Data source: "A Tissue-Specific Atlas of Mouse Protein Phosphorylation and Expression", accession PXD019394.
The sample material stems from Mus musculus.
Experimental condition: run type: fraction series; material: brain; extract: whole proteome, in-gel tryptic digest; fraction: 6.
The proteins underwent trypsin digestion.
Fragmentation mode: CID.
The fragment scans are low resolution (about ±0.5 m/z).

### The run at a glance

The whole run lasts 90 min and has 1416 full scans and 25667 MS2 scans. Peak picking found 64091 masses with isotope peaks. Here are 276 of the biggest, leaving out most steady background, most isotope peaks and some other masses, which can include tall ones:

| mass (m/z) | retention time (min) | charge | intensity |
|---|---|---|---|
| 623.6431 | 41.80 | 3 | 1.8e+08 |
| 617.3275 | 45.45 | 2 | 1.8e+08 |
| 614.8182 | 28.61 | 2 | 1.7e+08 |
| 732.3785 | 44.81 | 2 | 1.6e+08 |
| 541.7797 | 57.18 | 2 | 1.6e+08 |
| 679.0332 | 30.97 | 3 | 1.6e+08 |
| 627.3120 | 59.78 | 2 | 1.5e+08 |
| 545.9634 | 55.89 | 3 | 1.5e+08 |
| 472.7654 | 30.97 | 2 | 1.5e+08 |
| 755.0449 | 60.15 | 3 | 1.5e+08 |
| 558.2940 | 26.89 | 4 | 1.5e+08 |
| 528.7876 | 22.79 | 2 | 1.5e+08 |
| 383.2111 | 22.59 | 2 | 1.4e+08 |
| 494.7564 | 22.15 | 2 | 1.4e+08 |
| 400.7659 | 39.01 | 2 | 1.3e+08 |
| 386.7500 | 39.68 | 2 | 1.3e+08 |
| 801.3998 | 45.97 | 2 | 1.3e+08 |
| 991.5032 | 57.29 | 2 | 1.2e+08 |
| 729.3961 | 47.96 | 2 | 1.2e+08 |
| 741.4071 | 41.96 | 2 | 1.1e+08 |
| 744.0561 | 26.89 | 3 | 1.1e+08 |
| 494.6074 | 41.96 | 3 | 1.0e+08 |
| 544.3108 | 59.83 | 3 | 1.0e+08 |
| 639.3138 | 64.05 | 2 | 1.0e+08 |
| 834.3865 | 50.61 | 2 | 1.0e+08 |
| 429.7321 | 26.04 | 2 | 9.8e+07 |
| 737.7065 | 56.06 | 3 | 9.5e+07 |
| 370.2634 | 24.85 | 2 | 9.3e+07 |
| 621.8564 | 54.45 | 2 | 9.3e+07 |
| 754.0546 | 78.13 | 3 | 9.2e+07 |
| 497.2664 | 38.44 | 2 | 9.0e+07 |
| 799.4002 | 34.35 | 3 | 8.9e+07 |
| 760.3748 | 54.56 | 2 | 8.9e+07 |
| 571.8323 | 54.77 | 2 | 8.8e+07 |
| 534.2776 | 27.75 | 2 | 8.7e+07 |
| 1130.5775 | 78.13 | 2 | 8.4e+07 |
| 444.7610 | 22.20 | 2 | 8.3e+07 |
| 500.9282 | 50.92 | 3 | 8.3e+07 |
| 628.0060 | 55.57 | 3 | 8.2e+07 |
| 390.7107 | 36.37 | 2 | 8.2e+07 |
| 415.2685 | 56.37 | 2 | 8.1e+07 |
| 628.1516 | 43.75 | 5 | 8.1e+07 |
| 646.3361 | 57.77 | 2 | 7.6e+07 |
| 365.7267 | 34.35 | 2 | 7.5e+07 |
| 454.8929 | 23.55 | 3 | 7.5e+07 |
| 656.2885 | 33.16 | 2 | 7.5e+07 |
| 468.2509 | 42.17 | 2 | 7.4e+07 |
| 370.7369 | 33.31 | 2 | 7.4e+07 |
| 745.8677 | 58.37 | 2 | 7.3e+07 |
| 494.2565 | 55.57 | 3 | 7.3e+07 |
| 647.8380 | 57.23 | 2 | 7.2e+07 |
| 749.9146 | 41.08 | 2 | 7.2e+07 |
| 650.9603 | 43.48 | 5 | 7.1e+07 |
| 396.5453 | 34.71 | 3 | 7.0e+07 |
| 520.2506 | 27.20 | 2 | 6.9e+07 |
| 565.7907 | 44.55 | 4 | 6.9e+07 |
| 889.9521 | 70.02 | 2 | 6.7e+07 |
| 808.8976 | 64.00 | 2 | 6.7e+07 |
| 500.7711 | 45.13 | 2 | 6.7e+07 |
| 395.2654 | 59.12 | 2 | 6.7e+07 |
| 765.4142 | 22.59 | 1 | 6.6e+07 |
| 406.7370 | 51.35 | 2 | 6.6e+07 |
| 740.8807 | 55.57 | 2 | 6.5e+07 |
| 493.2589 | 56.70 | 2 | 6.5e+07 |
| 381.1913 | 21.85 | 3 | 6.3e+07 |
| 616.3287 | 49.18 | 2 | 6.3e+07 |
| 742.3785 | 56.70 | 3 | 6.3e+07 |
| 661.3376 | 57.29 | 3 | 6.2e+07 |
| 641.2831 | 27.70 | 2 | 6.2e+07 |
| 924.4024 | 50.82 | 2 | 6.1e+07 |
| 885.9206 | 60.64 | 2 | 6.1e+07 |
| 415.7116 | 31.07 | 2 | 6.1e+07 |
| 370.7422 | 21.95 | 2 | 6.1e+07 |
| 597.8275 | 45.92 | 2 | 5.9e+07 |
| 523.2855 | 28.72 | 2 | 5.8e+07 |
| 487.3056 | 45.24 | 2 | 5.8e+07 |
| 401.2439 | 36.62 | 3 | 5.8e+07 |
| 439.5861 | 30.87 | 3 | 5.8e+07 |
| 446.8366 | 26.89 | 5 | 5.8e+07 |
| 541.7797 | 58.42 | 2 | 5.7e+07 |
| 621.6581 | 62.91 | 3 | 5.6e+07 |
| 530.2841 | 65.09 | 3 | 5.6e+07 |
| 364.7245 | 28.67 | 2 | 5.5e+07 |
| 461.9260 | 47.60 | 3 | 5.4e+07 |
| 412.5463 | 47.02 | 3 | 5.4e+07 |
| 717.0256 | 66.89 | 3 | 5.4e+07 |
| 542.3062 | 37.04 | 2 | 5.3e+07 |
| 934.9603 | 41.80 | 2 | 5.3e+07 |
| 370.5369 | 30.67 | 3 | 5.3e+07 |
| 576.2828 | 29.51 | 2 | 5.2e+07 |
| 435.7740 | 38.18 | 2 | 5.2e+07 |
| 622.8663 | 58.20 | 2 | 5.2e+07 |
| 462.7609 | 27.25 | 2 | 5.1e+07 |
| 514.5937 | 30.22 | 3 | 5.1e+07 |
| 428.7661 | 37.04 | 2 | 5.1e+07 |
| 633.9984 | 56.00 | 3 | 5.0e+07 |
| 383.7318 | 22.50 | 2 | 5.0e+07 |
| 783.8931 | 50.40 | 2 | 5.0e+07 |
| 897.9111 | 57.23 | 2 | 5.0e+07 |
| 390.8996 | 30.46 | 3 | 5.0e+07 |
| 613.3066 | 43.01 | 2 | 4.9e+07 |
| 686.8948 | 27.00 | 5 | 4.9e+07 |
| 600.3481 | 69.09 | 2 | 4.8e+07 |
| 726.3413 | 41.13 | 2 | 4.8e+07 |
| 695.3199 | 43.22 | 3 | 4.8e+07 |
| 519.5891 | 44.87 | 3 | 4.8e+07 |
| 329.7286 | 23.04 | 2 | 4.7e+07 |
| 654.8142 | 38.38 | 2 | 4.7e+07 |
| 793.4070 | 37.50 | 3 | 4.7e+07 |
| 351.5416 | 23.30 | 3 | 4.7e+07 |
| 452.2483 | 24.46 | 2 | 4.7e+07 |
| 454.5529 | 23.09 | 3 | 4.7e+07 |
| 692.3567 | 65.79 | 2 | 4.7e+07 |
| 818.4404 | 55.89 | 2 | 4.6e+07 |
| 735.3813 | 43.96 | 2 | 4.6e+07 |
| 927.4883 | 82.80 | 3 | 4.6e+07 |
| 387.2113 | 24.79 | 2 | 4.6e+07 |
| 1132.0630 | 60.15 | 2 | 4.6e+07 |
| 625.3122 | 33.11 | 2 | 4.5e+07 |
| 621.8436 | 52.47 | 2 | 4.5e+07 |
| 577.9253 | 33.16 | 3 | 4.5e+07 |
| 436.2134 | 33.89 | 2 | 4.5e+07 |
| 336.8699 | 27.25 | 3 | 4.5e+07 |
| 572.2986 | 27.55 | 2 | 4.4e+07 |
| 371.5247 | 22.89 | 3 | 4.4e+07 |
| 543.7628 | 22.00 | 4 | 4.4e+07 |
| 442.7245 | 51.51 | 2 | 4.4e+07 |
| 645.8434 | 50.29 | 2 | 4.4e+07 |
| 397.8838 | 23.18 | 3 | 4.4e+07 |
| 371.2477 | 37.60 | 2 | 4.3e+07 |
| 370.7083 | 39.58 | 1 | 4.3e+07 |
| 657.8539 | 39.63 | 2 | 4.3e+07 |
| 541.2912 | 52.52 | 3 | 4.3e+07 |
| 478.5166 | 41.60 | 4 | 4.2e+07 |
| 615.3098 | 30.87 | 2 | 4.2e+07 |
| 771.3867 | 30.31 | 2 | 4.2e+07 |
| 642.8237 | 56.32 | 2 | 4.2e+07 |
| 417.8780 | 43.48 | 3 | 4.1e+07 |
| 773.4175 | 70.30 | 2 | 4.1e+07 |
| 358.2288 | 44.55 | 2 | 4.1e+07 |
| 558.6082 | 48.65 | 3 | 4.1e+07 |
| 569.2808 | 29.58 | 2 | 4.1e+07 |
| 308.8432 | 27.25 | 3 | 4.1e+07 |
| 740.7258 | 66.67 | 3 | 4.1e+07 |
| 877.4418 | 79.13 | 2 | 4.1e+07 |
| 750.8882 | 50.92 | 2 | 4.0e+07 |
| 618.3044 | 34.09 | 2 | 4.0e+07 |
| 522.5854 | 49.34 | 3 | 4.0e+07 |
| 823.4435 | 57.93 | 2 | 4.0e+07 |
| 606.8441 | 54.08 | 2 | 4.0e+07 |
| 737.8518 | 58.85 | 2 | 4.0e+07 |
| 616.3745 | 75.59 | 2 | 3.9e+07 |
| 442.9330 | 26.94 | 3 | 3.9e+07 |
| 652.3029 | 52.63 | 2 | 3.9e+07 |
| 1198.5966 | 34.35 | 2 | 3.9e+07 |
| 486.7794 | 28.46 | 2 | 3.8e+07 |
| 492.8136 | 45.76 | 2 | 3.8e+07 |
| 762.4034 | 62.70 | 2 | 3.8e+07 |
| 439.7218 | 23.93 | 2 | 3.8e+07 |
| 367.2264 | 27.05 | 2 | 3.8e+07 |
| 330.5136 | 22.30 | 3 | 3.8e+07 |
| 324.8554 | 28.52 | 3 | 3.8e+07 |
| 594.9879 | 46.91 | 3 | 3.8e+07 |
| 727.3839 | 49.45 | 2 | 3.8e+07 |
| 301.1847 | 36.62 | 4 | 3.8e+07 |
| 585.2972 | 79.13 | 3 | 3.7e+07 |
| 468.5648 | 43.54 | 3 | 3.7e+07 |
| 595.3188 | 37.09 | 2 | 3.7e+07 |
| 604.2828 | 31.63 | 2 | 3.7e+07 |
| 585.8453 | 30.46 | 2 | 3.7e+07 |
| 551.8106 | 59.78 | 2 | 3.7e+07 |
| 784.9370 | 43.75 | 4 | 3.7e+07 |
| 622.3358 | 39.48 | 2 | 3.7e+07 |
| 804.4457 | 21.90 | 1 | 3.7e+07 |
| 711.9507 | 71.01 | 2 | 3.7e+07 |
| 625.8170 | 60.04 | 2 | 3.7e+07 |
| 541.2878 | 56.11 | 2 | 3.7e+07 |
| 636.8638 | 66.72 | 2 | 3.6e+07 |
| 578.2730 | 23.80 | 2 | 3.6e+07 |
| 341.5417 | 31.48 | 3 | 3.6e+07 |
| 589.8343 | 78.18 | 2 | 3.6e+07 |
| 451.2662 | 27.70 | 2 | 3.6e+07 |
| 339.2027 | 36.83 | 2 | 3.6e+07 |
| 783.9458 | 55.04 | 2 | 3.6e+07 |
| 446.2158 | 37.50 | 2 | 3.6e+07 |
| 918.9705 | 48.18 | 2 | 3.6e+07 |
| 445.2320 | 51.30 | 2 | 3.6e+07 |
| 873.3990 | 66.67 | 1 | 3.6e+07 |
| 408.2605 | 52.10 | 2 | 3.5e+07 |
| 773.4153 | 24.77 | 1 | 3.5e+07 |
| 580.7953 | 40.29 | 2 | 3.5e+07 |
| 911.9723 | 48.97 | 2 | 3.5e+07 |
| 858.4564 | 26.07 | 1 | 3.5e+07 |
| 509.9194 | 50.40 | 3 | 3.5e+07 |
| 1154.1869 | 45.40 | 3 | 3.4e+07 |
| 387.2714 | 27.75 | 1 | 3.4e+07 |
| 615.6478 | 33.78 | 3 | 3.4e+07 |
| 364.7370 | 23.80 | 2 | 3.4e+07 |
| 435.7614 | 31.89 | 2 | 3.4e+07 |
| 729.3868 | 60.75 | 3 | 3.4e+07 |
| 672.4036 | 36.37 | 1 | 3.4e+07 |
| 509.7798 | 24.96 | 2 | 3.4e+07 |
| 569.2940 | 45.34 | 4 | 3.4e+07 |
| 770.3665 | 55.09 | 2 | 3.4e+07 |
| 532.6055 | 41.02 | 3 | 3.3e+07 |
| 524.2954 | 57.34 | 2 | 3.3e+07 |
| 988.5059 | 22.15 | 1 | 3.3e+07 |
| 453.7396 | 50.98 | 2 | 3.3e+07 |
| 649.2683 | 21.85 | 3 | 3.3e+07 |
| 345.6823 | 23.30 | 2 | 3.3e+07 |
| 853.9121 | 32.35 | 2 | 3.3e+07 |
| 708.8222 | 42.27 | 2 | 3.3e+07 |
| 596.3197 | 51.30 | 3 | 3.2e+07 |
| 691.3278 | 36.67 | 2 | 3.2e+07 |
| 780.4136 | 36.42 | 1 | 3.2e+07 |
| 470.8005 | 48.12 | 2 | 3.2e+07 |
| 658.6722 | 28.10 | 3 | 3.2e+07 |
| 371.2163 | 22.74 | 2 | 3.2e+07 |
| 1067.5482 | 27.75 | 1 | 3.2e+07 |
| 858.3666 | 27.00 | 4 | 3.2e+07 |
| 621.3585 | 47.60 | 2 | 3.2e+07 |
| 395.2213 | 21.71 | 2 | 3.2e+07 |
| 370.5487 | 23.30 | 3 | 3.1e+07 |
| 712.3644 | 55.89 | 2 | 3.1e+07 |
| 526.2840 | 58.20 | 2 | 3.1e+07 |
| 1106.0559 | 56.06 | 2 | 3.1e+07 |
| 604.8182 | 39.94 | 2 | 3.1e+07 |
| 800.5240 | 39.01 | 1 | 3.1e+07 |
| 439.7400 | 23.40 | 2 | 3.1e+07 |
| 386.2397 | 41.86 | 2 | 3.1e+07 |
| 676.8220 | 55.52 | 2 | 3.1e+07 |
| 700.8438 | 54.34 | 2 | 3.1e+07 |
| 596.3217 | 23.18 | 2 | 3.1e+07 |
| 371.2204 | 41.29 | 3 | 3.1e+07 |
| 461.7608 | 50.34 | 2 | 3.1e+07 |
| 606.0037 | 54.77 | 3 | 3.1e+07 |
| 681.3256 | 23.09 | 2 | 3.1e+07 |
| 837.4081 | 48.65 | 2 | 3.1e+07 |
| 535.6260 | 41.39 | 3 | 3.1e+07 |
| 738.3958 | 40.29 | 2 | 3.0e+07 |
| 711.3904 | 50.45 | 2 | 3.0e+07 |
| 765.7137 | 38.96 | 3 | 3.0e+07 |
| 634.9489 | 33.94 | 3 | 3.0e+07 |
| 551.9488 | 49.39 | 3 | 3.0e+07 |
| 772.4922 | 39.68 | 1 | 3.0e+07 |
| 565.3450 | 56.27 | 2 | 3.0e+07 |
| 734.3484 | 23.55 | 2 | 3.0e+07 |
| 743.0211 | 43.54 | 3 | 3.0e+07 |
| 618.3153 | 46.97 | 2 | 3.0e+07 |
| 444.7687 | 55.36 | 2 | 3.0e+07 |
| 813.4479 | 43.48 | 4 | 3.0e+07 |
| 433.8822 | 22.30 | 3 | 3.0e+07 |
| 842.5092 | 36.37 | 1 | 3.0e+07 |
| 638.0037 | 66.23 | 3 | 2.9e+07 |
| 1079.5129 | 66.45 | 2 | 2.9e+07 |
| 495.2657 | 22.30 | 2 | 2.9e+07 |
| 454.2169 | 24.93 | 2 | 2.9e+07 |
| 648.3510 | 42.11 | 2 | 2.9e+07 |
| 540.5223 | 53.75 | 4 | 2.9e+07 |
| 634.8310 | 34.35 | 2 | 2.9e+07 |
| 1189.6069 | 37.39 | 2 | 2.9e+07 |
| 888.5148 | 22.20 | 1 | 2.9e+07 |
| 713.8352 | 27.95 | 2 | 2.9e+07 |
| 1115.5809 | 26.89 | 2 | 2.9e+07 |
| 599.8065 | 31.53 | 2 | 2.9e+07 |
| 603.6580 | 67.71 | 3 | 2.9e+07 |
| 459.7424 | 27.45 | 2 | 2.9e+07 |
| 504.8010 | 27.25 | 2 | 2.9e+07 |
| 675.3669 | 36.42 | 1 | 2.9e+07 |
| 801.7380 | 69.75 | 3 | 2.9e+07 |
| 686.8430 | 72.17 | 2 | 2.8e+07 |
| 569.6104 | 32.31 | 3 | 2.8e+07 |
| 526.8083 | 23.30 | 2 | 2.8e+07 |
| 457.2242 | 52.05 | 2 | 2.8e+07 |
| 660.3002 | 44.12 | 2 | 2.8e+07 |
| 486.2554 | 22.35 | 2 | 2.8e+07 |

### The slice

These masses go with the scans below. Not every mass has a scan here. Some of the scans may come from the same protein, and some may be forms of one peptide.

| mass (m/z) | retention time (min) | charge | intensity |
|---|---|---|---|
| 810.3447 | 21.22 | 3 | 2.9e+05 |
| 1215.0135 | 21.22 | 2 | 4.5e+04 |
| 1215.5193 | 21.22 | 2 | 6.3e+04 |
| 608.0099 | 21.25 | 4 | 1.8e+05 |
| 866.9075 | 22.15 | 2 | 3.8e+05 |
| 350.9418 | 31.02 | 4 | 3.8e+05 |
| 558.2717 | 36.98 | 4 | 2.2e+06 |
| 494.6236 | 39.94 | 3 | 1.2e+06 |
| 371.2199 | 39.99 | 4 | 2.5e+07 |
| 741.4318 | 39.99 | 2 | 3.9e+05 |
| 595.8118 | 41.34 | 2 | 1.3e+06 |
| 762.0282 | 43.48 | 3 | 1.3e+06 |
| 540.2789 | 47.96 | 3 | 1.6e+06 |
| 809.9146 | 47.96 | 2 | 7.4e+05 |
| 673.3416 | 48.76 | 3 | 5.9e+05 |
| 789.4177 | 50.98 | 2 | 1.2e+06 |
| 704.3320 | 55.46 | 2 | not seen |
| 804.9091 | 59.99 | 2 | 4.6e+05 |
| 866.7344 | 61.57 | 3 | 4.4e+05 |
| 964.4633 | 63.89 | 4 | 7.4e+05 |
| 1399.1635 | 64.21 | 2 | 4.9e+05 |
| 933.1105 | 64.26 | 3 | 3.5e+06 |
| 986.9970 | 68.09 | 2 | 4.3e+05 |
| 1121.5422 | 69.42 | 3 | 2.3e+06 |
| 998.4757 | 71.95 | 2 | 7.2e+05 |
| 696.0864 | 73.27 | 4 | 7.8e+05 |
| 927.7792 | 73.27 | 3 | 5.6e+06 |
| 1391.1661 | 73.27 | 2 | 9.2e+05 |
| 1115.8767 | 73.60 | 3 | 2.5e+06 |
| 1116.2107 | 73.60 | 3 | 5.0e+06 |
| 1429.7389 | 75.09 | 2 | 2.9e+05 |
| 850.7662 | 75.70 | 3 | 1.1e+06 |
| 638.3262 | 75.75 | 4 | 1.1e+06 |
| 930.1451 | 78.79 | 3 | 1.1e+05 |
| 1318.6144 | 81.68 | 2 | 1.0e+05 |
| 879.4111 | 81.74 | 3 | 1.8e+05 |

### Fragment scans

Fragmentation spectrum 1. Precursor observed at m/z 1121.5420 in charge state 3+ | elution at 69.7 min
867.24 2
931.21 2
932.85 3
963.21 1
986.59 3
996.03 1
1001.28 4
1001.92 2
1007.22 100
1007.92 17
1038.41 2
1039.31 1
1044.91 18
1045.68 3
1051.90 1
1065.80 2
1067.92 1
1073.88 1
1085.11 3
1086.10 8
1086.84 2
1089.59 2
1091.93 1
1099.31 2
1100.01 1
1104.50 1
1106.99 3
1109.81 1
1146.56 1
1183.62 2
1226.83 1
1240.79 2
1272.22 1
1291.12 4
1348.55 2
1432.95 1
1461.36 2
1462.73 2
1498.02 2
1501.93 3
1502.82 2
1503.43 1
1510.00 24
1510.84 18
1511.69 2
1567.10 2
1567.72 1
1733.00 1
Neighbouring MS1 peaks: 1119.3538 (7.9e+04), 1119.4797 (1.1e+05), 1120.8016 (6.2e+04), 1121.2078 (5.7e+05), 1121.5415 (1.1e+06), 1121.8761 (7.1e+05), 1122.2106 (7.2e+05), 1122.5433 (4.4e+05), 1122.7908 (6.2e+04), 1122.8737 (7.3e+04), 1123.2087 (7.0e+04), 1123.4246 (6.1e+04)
Call: MVIPGGIDVNTYLQKPSQGM(ox)TSADDFFQGTK as its M+1 isotope, 55% or MVIPGGIDVN(deam)TYLQKPSQGM(ox)TSADDFFQGTK, 10% or MVIPGGIDVNTYLQ(deam)KPSQGM(ox)TSADDFFQGTK, 5% or anything else, 30%
Annotation, assuming the first:
y28(3+) 1007.22
y29(3+) 1044.91
y22(2+) 1240.79
b14 1501.93
b14 isotope 1502.82
y28(2+) 1510.00

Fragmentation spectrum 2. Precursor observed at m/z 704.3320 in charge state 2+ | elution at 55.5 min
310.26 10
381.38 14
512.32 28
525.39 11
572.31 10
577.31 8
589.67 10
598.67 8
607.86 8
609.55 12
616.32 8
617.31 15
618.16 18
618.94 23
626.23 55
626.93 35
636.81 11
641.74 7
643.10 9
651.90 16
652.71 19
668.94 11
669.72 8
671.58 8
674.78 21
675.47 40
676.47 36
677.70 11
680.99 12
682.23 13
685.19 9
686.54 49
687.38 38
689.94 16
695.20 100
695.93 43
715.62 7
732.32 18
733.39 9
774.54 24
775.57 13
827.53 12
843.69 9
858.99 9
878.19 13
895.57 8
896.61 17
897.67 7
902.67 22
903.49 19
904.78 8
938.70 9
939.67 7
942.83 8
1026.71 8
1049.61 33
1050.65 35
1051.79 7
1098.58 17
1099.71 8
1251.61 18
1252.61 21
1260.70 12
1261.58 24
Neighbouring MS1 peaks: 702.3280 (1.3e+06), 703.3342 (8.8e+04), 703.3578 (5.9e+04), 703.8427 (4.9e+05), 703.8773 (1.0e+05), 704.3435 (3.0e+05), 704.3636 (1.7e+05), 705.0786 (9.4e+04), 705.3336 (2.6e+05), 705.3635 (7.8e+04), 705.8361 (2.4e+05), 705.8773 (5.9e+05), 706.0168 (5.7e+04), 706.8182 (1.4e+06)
Call: GVN(deam)SFQVYMAYK, 70% or GVNSFQ(deam)VYMAYK, 25%
Annotation, assuming the first:
y2 310.26
y3 381.38
y4 512.32
y8(2+) 525.39
b6-H2O 616.32
y10(2+) 626.23
y5 675.47
precursor-H2O(2+) 695.20
b7-H2O 715.62
y6 774.54
y6 isotope 775.57
b8 896.61
b8 isotope 897.67
y7 902.67
y8 1049.61
b10 1098.58
b10 isotope 1099.71
y10 1251.61
b11 1261.58

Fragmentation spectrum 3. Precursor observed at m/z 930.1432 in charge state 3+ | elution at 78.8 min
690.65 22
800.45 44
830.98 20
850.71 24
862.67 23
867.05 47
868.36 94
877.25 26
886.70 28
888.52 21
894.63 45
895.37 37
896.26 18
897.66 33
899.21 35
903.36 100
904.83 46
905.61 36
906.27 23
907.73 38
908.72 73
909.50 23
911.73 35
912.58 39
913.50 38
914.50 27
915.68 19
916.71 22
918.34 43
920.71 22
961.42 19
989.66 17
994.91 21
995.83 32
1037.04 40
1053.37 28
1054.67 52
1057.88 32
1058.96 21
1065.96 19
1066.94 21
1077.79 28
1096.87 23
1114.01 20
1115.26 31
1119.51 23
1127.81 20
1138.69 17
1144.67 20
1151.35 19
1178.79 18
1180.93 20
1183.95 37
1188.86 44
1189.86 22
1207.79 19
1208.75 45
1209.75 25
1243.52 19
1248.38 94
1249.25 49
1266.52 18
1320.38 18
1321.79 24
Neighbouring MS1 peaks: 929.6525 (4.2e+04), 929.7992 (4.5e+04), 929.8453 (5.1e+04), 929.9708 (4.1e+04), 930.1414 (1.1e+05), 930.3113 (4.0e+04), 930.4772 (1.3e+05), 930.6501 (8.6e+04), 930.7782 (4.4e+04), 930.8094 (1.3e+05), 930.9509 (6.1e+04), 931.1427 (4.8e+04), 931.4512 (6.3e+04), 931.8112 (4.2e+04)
Call: VSLLFDHLEPEELSEHLTYLEFK, 99%
Annotation:
y11(2+) 690.65
y6 800.45
y14(2+) or y21(3+) 868.36
b17(2+) 994.91
b9 1054.67
y17(2+) 1057.88
y18(2+) 1115.26
b20(2+) 1183.95
y19(2+) 1188.86
b21(2+) 1248.38
y10 1266.52
b22(2+) 1321.79

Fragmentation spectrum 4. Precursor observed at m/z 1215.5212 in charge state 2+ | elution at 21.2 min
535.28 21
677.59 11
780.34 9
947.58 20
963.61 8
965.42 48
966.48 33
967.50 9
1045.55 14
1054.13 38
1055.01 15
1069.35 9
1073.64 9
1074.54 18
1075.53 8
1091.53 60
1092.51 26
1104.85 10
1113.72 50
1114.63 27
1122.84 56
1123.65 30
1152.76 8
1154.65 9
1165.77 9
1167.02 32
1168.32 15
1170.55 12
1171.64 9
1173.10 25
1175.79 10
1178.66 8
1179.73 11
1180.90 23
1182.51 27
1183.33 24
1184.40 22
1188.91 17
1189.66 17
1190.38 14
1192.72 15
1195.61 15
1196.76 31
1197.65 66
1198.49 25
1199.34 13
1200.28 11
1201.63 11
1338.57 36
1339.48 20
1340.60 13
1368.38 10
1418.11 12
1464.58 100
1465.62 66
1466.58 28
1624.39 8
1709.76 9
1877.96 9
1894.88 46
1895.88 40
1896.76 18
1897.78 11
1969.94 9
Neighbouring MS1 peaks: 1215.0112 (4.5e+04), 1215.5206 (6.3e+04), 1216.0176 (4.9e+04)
Call: GKHPDGEEDGNSDQSQASEATGGR as its M+1 isotope, 85% or anything else, 15%
Annotation:
b5 535.28
y10 963.61
b9 965.42
b9 isotope 966.48
y21(2+) 1054.13
y11-NH3 1074.54
y11-NH3 isotope 1075.53
y11 1091.53
y11 isotope 1092.51
y22(2+) 1122.84
b13 1338.57
b13 isotope 1339.48
y15 1464.58
y15 isotope 1465.62
y19 1894.88
y19 isotope 1895.88

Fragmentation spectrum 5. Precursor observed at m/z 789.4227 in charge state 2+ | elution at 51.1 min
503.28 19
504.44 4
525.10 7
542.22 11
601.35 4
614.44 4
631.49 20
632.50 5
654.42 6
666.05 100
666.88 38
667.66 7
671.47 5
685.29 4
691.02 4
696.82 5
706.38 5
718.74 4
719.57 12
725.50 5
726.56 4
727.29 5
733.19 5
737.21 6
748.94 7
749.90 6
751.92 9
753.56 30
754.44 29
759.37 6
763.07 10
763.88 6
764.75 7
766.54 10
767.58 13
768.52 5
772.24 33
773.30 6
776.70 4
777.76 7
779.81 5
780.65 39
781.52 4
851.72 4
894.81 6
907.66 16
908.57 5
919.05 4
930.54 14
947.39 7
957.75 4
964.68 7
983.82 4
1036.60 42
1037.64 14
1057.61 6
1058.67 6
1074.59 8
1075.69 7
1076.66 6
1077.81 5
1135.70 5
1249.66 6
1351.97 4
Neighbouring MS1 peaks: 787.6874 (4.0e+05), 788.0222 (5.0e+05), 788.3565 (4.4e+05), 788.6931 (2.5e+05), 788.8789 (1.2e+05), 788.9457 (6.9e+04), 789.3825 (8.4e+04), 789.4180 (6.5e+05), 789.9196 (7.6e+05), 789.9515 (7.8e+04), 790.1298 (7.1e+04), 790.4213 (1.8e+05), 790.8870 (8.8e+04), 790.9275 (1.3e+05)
Call: LNTNVELYQSLQR, 90%
Annotation:
y4 503.28
y4 isotope 504.44
b5 542.22
y5-NH3 614.44
y5 631.49
y5 isotope 632.50
b6-NH3 654.42
b6 671.47
b7-H2O 766.54
b7-NH3 767.58
b7-NH3 isotope 768.52
precursor-H2O(2+) 780.65
y7 907.66
y7 isotope 908.57
b8-NH3 930.54
b8 947.39
y8 1036.60
y8 isotope 1037.64
b9-H2O 1057.61
b9-NH3 1058.67
y9 1135.70
y10 1249.66

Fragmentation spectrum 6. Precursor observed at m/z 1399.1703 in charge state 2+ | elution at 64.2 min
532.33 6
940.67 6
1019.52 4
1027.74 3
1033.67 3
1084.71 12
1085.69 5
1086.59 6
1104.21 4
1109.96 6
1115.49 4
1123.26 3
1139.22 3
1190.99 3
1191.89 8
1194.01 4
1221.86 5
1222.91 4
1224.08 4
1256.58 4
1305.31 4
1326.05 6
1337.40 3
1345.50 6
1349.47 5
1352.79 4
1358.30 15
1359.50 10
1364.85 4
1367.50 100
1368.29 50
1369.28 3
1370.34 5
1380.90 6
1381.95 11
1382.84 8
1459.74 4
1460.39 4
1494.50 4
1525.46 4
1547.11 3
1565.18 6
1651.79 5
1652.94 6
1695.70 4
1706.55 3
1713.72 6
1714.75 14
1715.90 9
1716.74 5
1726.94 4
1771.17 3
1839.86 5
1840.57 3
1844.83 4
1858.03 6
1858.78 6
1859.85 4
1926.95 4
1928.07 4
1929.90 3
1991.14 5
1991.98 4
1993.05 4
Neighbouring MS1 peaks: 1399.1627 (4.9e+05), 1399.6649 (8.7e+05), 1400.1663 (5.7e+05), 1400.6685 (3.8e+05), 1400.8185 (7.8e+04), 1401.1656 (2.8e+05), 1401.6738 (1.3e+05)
Call: STVEYNIFEGM(ox)EC(cam)HGSPLVVISQGK, 90%
Annotation:
y5 532.33
y9 940.67
y10 1027.74
y11 1084.71
y11 isotope 1085.69
y12 1221.86
y12 isotope 1222.91
y23(2+) 1305.31
y13-NH3 1364.85
y13 1381.95
y13 isotope 1382.84
b14-H2O 1695.70
b14 1713.72
y16 1714.75
y16 isotope 1715.90
b16-H2O 1839.86
a17 1926.95
y18 1991.14
y18 isotope 1991.98

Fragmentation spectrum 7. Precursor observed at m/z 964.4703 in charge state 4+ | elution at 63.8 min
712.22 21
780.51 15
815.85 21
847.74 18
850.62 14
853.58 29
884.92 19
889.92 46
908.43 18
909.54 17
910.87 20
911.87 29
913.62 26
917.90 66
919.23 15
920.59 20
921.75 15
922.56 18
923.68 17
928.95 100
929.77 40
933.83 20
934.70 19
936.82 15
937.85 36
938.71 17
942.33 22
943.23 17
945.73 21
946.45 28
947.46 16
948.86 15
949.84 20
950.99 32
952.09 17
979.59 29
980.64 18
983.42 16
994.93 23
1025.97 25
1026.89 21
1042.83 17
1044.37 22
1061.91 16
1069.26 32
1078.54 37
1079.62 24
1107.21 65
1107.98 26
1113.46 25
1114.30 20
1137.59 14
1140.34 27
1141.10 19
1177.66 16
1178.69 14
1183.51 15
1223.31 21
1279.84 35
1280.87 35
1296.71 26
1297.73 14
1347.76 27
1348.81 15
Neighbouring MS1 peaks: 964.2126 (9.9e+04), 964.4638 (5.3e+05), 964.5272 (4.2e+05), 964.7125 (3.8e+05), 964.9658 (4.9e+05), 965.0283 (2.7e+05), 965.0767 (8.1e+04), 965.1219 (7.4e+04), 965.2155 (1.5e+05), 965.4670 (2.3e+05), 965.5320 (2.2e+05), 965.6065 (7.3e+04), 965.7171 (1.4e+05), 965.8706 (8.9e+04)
Call: AVEHVDEGAFQLPHVMQVVTQDGAGTSHTTYLQC(cam)K as its M+1 isotope, 50% or AVEHVDEGAFQLPHVMQ(deam)VVTQDGAGTSHTTYLQC(cam)K, 20% or AVEHVDEGAFQ(deam)LPHVMQVVTQDGAGTSHTTYLQC(cam)K, 5% or anything else, 25%
Annotation, assuming the first:
b9 908.43
y7 913.62
y18(2+) 983.42
y30(3+) 1107.21
y9 1137.59
b11 1183.51
y23(2+) 1279.84
b12 1296.71
b12 isotope 1297.73

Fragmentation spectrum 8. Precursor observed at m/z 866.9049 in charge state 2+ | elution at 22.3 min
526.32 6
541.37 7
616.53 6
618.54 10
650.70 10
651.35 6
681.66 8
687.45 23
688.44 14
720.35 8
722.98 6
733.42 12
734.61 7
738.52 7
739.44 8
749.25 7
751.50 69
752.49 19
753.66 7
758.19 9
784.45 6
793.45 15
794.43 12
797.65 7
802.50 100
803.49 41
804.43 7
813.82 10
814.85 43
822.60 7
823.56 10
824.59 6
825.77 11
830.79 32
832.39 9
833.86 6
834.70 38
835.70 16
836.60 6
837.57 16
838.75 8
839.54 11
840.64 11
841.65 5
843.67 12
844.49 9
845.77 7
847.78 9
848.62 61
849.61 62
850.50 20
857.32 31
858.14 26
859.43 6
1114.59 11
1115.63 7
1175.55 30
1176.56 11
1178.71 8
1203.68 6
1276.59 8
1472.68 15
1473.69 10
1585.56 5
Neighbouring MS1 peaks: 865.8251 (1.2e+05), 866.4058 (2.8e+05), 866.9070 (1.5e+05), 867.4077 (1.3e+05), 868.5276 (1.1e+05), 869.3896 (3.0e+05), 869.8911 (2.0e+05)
Call: KAQQTPTEDDNEDLK as its M+1 isotope, 98%
Annotation:
y5 618.54
y6 733.42
y6 isotope 734.61
b7-NH3 738.52
b14(2+) or y14-H2O(2+) 793.45
y14(2+) 802.50
y7 848.62
precursor-H2O(2+) 857.32
b10 1114.59
b10 isotope 1115.63
y10 1175.55
y10 isotope 1176.56
y11 1276.59
b13 1472.68
b13 isotope 1473.69

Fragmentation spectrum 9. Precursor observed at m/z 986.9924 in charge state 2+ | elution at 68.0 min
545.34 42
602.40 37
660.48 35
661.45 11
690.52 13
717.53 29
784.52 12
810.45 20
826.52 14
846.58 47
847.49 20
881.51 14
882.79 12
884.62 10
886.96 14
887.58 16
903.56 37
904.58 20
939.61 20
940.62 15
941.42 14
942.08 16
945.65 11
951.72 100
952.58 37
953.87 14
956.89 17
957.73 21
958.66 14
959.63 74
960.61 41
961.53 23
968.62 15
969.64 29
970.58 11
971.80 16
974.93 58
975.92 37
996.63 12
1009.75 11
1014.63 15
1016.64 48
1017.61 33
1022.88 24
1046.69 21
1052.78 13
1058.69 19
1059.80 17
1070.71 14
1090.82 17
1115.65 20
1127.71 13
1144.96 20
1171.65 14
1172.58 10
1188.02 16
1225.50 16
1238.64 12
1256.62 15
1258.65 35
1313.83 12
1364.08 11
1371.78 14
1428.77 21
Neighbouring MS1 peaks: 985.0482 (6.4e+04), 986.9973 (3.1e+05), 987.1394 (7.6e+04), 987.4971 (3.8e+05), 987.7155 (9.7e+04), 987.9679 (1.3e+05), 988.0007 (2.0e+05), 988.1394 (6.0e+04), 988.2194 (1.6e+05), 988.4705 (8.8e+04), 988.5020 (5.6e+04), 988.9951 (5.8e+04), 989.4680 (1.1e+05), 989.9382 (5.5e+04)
Call: ISVGSDAD(cam)LVIWDPDSVK, 15% or ISVGSDADLVIWD(cam)PDSVK, 10% or ISVGSD(cam)ADLVIWDPDSVK, 10% or ISVGSDADLVIWDPD(cam)SVK, 5% or anything else, 60%
Annotation, assuming the first:
y5 545.34
a7 602.40
y6 660.48
y6 isotope 661.45
b8-H2O 784.52
y7 846.58
y7 isotope 847.49
y8 959.63
y8 isotope 960.61
b10-H2O 996.63
b10 1014.63
y9 1058.69
b11 1127.71
y10 1171.65
y10 isotope 1172.58
b12 1313.83
b13 1428.77

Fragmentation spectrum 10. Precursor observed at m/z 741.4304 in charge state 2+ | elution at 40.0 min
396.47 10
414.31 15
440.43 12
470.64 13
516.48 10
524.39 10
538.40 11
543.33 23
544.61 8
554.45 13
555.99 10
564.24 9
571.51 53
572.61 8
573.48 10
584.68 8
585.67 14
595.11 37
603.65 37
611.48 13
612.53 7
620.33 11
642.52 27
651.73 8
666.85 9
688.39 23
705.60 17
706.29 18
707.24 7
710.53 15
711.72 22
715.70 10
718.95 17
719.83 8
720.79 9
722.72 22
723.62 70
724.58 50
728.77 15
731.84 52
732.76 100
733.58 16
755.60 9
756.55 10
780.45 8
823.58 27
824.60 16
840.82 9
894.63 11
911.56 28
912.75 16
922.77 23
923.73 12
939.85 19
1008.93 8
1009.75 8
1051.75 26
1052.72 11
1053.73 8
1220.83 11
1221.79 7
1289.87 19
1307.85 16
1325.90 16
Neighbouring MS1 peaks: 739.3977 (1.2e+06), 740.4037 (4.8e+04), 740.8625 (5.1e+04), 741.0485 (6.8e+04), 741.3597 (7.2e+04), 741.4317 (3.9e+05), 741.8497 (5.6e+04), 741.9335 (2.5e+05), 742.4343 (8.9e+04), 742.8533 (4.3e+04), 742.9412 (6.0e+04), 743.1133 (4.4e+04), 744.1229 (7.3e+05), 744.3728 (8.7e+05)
Call: YLHEVLRPVISR, 99%
Annotation:
b3-H2O 396.47
b3 414.31
y8(2+) 470.64
b4 543.33
y5-NH3 or b9(2+) 554.45
y5 571.51
y5 isotope 572.61
y10(2+) 603.65
b5 642.52
y6-NH3 710.53
precursor-H2O(2+) 732.76
b6 755.60
y7 840.82
b7-NH3 894.63
b7 911.56
b7 isotope 912.75
y8 939.85
y9-NH3 1051.75
y9-NH3 isotope 1052.72
b10 1220.83
b10 isotope 1221.79
b11-H2O 1289.87
b11 1307.85

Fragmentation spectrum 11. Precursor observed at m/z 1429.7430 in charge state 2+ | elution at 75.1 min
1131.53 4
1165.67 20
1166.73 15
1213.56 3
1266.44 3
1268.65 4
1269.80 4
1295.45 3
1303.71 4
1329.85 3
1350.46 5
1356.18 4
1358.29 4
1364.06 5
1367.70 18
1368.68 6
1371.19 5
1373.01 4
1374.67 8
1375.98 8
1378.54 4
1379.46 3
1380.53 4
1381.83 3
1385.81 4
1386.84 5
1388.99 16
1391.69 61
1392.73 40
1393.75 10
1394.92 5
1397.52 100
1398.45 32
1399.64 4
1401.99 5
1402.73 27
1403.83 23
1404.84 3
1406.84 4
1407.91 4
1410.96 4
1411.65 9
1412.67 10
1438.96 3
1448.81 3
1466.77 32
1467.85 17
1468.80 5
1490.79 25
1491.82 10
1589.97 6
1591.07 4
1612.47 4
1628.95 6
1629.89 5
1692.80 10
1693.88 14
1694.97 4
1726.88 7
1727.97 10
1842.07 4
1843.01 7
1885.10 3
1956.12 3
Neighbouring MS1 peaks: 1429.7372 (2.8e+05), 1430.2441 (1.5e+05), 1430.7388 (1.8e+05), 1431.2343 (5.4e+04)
Call: AALAGGTTM(ox)IIDHVVPEPGSSLLTSFEK as its M+1 isotope, 90%
Annotation:
b12 1131.53
y11 1165.67
y11 isotope 1166.73
b13 1268.65
y26(2+) 1358.29
b14 1367.70
b14 isotope 1368.68
y13-NH3 1374.67
y13 1391.69
y13 isotope 1392.73
b15-H2O 1448.81
b15 1466.77
b15 isotope 1467.85
y14 1490.79
y14 isotope 1491.82
y15 1589.97
y15 isotope 1591.07
b17 1692.80
y16 1726.88
y17 1842.07

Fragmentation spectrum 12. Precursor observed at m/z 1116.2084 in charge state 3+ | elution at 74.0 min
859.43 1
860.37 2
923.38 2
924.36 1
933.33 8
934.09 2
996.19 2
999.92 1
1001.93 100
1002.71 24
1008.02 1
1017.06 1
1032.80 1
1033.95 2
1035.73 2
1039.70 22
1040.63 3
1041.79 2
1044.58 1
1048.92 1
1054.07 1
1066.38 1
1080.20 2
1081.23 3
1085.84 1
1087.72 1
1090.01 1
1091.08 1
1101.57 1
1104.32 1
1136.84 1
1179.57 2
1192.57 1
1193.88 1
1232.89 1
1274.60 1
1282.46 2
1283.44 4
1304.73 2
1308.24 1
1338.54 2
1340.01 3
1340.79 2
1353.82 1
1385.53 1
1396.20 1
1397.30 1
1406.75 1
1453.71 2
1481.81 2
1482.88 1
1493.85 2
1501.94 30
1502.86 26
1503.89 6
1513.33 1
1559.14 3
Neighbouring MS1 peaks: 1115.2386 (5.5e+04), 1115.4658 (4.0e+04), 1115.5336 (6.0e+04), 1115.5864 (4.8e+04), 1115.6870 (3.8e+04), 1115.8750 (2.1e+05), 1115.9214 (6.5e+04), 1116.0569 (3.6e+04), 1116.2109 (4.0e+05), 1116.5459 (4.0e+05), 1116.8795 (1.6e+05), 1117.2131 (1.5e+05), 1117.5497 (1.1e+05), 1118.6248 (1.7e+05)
Call: MVIPGGIDVNTYLQKPSQGMTSADDFFQ(deam)GTK, 20% or MVIPGGIDVN(deam)TYLQKPSQGMTSADDFFQGTK, 20% or MVIPGGIDVNTYLQKPSQ(deam)GMTSADDFFQGTK, 15% or MVIPGGIDVNTYLQ(deam)KPSQGMTSADDFFQGTK, 10% or anything else, 35%
Annotation, assuming the first:
y28(3+) 1001.93
y29(3+) 1039.70
y23(2+) 1282.46
y24(2+) 1340.01
y27(2+) 1453.71
b14 or y28(2+) 1501.94
y29(2+) 1559.14

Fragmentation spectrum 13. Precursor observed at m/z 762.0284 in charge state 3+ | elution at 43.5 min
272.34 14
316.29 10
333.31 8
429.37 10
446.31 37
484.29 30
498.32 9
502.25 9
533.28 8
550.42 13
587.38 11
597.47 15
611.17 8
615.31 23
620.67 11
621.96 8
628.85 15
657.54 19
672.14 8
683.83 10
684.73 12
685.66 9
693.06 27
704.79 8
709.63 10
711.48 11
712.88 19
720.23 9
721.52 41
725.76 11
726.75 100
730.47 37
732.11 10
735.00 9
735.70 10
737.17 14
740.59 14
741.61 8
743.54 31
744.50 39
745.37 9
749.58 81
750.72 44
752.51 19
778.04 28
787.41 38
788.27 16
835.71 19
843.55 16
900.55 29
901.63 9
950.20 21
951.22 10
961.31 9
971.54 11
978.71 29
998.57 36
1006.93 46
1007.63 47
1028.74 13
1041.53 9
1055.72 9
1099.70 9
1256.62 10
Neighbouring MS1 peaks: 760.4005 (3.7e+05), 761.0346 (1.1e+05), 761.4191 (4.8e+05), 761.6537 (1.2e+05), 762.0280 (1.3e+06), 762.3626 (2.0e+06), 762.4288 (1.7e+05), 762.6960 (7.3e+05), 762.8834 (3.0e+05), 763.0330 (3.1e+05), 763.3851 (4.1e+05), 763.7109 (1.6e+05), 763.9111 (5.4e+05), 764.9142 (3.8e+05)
Call: none found

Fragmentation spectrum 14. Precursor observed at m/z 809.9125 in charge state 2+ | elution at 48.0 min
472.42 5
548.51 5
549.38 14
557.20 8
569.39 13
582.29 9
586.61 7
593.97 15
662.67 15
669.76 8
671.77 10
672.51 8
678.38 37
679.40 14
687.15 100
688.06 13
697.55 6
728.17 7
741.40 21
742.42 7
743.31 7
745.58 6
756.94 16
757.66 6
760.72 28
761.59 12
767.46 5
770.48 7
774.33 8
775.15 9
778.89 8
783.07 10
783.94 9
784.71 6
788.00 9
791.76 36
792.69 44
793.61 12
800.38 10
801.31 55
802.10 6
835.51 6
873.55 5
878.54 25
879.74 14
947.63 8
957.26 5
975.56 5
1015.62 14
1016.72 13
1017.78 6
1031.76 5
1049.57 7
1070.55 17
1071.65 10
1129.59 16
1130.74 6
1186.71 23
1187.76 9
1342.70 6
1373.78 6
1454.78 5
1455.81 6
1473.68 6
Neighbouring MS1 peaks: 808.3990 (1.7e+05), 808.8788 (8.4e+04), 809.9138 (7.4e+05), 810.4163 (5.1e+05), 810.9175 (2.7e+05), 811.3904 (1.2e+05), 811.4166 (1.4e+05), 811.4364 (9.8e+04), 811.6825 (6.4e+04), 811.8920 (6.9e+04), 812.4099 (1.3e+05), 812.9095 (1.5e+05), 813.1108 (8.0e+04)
Call: VFWGNHSLETSTIK, 99%
Annotation:
b4-H2O 472.42
y5 549.38
y11(2+) 593.97
y6 678.38
y6 isotope 679.40
y12(2+) 687.15
b6 741.40
b6 isotope 742.42
y13(2+) 760.72
precursor-H2O(2+) 801.31
y8 878.54
y9 1015.62
b9 1070.55
b9 isotope 1071.65
y10 1129.59
y10 isotope 1130.74
y11 1186.71
y11 isotope 1187.76
b12-NH3 1342.70
b13-H2O 1454.78
b13-NH3 1455.81

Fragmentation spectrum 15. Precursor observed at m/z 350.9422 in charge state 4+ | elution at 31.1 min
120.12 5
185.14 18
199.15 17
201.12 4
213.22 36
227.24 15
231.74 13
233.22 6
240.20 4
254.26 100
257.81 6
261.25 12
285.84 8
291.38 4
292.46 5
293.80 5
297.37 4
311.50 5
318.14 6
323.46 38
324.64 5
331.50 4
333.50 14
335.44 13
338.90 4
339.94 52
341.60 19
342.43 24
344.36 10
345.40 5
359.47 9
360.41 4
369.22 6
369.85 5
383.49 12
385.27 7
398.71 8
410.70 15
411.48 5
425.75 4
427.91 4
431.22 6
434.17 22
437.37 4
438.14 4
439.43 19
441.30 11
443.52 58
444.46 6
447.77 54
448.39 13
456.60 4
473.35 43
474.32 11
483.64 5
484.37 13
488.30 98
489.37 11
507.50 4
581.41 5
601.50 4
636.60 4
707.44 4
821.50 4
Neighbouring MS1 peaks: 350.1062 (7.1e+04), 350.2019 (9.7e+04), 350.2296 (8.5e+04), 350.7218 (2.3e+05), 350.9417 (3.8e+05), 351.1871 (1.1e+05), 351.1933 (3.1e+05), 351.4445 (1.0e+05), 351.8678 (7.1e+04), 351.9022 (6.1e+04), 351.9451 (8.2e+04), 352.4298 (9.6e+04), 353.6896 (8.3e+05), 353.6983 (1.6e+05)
Call: HTRLAGEERGFK, 35% or IFVM(ox)EAITFSVK, 25% or anything else, 40%
Annotation, assuming the first:
b6(3+) 213.22
y4(2+) 254.26
y6(2+) or b7(2+) 383.49
y4 507.50

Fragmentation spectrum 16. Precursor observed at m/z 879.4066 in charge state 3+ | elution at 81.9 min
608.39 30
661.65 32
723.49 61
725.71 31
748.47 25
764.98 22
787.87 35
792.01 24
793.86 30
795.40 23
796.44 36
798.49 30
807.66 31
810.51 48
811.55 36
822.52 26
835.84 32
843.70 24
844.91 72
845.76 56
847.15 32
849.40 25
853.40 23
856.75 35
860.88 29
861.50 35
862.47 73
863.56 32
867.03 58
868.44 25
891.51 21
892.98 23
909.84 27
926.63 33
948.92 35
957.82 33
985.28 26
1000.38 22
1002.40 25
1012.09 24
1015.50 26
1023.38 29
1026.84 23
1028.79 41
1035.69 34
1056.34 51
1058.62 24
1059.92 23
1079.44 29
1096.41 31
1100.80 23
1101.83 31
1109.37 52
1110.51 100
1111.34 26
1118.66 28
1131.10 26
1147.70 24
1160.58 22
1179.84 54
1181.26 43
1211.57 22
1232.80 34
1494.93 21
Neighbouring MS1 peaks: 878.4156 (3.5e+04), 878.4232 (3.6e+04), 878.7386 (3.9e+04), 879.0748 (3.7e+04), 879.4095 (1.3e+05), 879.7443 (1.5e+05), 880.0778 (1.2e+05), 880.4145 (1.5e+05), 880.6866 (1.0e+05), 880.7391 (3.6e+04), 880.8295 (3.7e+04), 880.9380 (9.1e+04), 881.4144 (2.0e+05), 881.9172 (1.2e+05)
Call: AC(cam)STPPGPQTVLIFDELSDC(cam)LC(cam)R, 90%
Annotation:
y4 608.39
b13(2+) 661.65
y5 723.49
y6 810.51
a9 868.44
b18(2+) 957.82
y17(2+) 1012.09
b11 1096.41
y19(2+) 1109.37

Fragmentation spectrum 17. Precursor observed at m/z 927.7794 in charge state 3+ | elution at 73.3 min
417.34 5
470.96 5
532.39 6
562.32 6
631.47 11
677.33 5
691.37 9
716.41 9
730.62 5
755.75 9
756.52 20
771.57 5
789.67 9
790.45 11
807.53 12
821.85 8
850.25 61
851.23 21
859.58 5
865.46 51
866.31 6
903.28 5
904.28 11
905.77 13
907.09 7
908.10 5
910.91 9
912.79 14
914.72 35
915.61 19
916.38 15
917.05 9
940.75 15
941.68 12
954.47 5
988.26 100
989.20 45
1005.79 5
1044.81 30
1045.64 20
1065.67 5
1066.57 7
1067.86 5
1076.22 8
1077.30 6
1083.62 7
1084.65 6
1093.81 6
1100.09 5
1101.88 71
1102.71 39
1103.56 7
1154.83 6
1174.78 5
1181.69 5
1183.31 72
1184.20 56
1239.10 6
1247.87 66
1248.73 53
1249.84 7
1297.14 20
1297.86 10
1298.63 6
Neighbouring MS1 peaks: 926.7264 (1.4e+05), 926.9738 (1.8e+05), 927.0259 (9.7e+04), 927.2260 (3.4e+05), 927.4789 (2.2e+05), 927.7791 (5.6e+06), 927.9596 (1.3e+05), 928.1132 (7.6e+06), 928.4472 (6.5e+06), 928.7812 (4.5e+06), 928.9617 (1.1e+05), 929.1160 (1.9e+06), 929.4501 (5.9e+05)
Against scan 6, the neutral mass is about 16.01 Da lighter. Recurring here: that scan's y5 and y9. Shifted by that mass, divided by the ion's charge: scan 6's y23(2+) to 1297.14.
Call: STVEYNIFEGMEC(cam)HGSPLVVISQGK, 99%
Annotation:
b4 417.34
y9(2+) 470.96
y5 532.39
b5-H2O 562.32
y6 631.47
b6-NH3 677.33
y13(2+) 691.37
y7 730.62
y14(2+) 755.75
b7-NH3 790.45
b7 807.53
y16(2+) 850.25
y23(3+) 865.46
b16-H2O(2+) or b16-NH3(2+) 912.79
y17(2+) 914.72
y9 940.75
y9 isotope 941.68
b8 954.47
y18(2+) 988.26
y19(2+) 1044.81
b19(2+) 1076.22
b9 1083.62
y20(2+) 1101.88
y21(2+) 1183.31
y22(2+) 1247.87
y23(2+) 1297.14

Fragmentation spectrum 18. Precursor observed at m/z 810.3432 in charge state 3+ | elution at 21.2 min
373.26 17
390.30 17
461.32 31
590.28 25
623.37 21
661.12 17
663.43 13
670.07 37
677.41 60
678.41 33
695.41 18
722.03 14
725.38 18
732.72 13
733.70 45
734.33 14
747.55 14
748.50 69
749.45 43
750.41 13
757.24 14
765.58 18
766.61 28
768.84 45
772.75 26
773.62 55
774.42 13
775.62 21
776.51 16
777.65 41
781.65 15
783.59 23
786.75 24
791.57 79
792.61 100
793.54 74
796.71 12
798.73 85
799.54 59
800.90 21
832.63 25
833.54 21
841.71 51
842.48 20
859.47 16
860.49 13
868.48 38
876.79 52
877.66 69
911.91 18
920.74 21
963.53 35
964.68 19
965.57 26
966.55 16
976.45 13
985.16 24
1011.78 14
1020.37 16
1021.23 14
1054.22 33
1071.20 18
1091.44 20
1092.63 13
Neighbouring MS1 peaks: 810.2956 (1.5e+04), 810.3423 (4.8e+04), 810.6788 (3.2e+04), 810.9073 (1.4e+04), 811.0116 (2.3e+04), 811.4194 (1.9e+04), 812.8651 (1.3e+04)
Call: GKHPDGEEDGNSDQSQASEATGGR, 90%
Annotation:
y4-NH3 373.26
y4 390.30
y5 461.32
y6 590.28
b13(2+) 670.07
y7 677.41
y7 isotope 678.41
b22(3+) or b14(2+) 733.70
y8 748.50
y8 isotope 749.45
b15(2+) 777.65
y23(3+) 791.57
b16(2+) 841.71
y9-NH3 859.47
b17(2+) 876.79
b18(2+) 920.74
y10 963.53
y10 isotope 964.68
b9 965.57
b9 isotope 966.55
b19(2+) 985.16
y21(2+) 1054.22
b21(2+) 1071.20

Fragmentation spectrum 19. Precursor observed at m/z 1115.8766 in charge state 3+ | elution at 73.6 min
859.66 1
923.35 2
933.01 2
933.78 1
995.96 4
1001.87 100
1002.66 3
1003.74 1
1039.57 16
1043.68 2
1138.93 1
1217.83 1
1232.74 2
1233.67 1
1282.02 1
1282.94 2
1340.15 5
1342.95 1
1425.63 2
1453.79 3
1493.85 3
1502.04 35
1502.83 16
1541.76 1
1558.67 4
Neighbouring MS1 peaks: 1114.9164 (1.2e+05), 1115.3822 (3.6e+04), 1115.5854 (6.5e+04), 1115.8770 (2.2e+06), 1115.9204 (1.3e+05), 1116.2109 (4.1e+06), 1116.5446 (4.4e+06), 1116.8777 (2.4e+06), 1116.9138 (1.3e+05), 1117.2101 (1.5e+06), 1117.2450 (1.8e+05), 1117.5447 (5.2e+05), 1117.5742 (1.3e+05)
Call: MVIPGGIDVNTYLQKPSQGMTSADDFFQGTK, 60% or anything else, 40%
Annotation:
y17(2+) 923.35
y28(3+) 1001.87
y29(3+) 1039.57
y19(2+) 1043.68
y28(2+) 1502.04
y29(2+) 1558.67

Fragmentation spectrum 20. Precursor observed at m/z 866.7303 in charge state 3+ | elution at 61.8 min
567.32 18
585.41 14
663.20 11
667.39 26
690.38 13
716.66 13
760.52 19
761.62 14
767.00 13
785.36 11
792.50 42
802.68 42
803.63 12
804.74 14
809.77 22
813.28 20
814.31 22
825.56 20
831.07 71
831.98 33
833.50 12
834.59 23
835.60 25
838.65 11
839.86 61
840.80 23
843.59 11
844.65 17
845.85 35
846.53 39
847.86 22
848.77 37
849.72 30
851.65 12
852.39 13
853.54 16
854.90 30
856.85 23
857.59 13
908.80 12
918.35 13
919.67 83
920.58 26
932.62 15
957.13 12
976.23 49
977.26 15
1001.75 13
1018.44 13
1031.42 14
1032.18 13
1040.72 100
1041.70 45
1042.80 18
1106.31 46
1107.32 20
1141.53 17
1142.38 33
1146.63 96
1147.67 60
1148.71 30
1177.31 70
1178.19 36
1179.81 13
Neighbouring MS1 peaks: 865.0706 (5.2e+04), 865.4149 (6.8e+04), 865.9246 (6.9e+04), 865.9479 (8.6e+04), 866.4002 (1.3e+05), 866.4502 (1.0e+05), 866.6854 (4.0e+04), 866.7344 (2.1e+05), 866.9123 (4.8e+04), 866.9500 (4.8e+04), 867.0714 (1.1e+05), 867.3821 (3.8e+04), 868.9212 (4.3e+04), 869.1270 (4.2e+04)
Call: LMAAMEIFSAQQQEDIKDEDER as its M+1 isotope, 40% or LMAAMEIFSAQQQ(deam)EDIKDEDER, 15% or LMAAMEIFSAQQ(deam)QEDIKDEDER, 15% or LMAAMEIFSAQ(deam)QQEDIKDEDER, 15% or anything else, 15%
Annotation, assuming the first:
y5 663.20
b7 760.52
y12(2+) 767.00
y13(2+) 802.68
y14(2+) 845.85
y15(2+) 919.67
y16(2+) 976.23
y17(2+) 1040.72
y18(2+) 1106.31
y19(2+) 1141.53
y20(2+) 1177.31

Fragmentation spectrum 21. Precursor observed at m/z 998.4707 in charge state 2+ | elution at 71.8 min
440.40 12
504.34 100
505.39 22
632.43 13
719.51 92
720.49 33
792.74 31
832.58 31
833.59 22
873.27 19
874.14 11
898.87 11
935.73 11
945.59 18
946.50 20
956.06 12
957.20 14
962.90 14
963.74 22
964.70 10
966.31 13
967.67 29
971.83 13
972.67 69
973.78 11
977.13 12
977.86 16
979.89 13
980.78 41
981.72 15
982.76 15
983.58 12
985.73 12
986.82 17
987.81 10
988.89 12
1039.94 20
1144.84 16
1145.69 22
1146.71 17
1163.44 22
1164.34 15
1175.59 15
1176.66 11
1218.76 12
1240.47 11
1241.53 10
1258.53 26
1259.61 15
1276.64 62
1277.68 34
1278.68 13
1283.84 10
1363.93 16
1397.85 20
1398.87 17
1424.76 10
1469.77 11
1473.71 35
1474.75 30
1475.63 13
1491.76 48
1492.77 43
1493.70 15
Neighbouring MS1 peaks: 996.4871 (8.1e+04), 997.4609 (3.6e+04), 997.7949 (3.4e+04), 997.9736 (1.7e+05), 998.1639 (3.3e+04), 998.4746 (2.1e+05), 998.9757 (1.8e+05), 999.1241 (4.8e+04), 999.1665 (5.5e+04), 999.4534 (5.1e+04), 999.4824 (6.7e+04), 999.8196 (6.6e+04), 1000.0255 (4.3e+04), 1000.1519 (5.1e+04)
Call: SYFSSFTDDIISQ(deam)PM(ox)LK, 60% or SYFSSFTDDIISQPM(ox)LK as its M+1 isotope, 25% or anything else, 15%
Annotation, assuming the first:
y4 504.34
y4 isotope 505.39
b6 719.51
y8 946.50
b10 1163.44
b10 isotope 1164.34
b11-H2O 1258.53
b11-H2O isotope 1259.61
b11 1276.64
y11 1277.68
y11 isotope 1278.68
y12 1424.76

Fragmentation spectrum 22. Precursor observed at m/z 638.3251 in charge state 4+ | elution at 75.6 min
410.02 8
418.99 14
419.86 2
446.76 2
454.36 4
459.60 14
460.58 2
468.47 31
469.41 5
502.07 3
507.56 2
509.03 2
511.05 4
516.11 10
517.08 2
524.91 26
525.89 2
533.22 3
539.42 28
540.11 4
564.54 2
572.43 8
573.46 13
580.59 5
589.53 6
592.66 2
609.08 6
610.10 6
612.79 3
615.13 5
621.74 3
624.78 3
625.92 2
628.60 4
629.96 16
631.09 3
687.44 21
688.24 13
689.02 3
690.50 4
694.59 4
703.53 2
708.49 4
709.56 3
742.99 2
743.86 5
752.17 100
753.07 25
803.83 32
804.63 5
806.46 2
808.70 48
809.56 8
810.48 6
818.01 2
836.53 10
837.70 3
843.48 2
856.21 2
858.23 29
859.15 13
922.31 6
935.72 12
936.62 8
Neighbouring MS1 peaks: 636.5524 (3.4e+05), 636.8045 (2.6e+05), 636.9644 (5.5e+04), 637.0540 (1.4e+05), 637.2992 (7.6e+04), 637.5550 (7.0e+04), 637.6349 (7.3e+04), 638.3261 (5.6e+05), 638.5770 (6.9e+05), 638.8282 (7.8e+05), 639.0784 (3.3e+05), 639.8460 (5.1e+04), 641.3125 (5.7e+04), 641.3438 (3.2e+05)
Call: AATTHLLQVLEDLEQAHEEFQK, 99%
Annotation:
b8(2+) 418.99
b9(2+) 468.47
b10(2+) 524.91
y13(3+) 539.42
y14(3+) 572.43
y9(2+) 573.46
y10(2+) 629.96
y11(2+) 687.44
b7 708.49
y12(2+) 752.17
y20(3+) 803.83
y13(2+) 808.70
b8 836.53
b8 isotope 837.70
y14(2+) 858.23
b9 or b17(2+) 935.72

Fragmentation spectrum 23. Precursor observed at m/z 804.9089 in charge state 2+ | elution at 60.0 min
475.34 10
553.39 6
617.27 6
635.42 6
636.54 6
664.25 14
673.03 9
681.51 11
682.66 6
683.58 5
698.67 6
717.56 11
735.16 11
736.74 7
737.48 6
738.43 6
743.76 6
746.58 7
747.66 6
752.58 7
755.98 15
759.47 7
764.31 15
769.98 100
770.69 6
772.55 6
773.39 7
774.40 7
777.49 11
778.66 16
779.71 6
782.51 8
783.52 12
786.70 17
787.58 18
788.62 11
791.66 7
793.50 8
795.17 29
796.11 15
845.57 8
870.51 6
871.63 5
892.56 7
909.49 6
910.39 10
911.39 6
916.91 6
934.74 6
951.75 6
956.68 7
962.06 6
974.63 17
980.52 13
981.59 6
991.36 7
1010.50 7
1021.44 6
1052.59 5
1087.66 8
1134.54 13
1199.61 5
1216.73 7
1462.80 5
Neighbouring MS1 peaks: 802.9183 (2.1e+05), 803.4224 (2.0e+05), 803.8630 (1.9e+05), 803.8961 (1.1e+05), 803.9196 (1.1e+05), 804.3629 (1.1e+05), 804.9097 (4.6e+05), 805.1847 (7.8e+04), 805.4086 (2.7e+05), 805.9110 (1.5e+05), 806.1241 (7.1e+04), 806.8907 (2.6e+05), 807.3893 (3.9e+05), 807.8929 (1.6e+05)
Call: TYQELEQEINTLK, 99%
Annotation:
y4 475.34
b5-H2O 617.27
b5 635.42
y11(2+) 673.03
y6 717.56
b6 764.31
y7 845.57
b7 892.56
y8 974.63
b8 1021.44
y9 1087.66
b9 1134.54
y10-NH3 1199.61
y10 1216.73
b12 1462.80

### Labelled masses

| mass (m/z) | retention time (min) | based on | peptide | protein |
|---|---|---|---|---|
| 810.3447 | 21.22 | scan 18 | GKHPDGEEDGNSDQSQASEATGGR | Maged2 |
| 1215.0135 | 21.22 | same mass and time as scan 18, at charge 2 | GKHPDGEEDGNSDQSQASEATGGR | Maged2 |
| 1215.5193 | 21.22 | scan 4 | GKHPDGEEDGNSDQSQASEATGGR as its M+1 isotope | Maged2 |
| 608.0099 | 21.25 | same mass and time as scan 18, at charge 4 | GKHPDGEEDGNSDQSQASEATGGR | Maged2 |
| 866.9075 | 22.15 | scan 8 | KAQQTPTEDDNEDLK as its M+1 isotope | Mtcl3 |
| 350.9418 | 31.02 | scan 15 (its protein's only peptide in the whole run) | HTRLAGEERGFK (only a guess) | Bclaf1, if the peptide is right (rests on one peptide) |
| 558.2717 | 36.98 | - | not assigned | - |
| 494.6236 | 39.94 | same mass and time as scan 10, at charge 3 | YLHEVLRPVISR | Rasal1 |
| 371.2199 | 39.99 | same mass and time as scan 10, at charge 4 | YLHEVLRPVISR | Rasal1 |
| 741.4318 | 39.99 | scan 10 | YLHEVLRPVISR | Rasal1 |
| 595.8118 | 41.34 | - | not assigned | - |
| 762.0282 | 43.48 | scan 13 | not assigned | - |
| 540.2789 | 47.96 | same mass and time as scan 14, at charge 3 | VFWGNHSLETSTIK | Rasal1 |
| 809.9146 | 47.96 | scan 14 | VFWGNHSLETSTIK | Rasal1 |
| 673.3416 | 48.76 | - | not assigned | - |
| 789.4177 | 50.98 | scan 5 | LNTNVELYQSLQR | Mipep |
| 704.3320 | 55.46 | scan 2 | GVN(deam)SFQVYMAYK (site uncertain) | Crmp1 |
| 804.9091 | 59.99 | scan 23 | TYQELEQEINTLK | Rasgrp1 |
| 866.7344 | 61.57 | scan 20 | LMAAMEIFSAQQQEDIKDEDER as its M+1 isotope (modification uncertain) | Faf1 |
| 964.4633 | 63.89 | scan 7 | AVEHVDEGAFQLPHVMQVVTQDGAGTSHTTYLQC(cam)K as its M+1 isotope (uncertain) | Rasal1, if the peptide is right |
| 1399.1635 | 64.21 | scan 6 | STVEYNIFEGM(ox)EC(cam)HGSPLVVISQGK | Crmp1 |
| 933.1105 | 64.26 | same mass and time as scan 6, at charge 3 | STVEYNIFEGM(ox)EC(cam)HGSPLVVISQGK | Crmp1 |
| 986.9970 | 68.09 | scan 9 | ISVGSDAD(cam)LVIWDPDSVK (only a guess) | Dpysl2, if the peptide is right |
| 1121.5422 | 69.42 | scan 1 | MVIPGGIDVNTYLQKPSQGM(ox)TSADDFFQGTK as its M+1 isotope (uncertain) | Crmp1, if the peptide is right |
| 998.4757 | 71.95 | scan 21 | SYFSSFTDDIISQ(deam)PM(ox)LK (uncertain) | Tomm70 |
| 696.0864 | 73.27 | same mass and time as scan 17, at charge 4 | STVEYNIFEGMEC(cam)HGSPLVVISQGK | Crmp1 |
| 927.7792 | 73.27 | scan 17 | STVEYNIFEGMEC(cam)HGSPLVVISQGK | Crmp1 |
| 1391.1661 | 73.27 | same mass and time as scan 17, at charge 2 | STVEYNIFEGMEC(cam)HGSPLVVISQGK | Crmp1 |
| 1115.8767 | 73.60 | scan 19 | MVIPGGIDVNTYLQKPSQGMTSADDFFQGTK (uncertain) | Crmp1, if the peptide is right |
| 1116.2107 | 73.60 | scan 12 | MVIPGGIDVNTYLQKPSQGMTSADDFFQ(deam)GTK (only a guess) | Crmp1, if the peptide is right |
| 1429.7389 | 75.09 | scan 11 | AALAGGTTM(ox)IIDHVVPEPGSSLLTSFEK as its M+1 isotope | Crmp1 |
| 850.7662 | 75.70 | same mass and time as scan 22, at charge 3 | AATTHLLQVLEDLEQAHEEFQK | Rasal1 |
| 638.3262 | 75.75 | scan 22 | AATTHLLQVLEDLEQAHEEFQK | Rasal1 |
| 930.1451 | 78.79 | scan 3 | VSLLFDHLEPEELSEHLTYLEFK | Rasgrp1 |
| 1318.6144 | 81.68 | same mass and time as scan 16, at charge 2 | AC(cam)STPPGPQTVLIFDELSDC(cam)LC(cam)R | Mipep |
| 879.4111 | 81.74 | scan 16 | AC(cam)STPPGPQTVLIFDELSDC(cam)LC(cam)R | Mipep |

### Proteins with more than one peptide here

- Scans 2, 6, 11 and 17: 3 peptides of Dihydropyrimidinase-related protein 1 (Crmp1, P97427). These scans cover residues 95-122, 160-171 and 427-451 of its 572 residues. Scans 1, 12 and 19 may belong here too.
- Scans 3 and 23: 2 peptides of RAS guanyl-releasing protein 1 (Rasgrp1, Q9Z1S3). These scans cover residues 197-219 and 745-757 of its 795 residues.
- Scans 5 and 16: 2 peptides of Mitochondrial intermediate peptidase (Mipep, A6H611). These scans cover residues 93-115 and 150-162 of its 711 residues.
- Scans 10, 14 and 22: 3 peptides of RasGAP-activating-like protein 1 (Rasal1, Q9Z268). These scans cover residues 160-173, 361-372 and 776-797 of its 799 residues. Scan 7 may belong here too.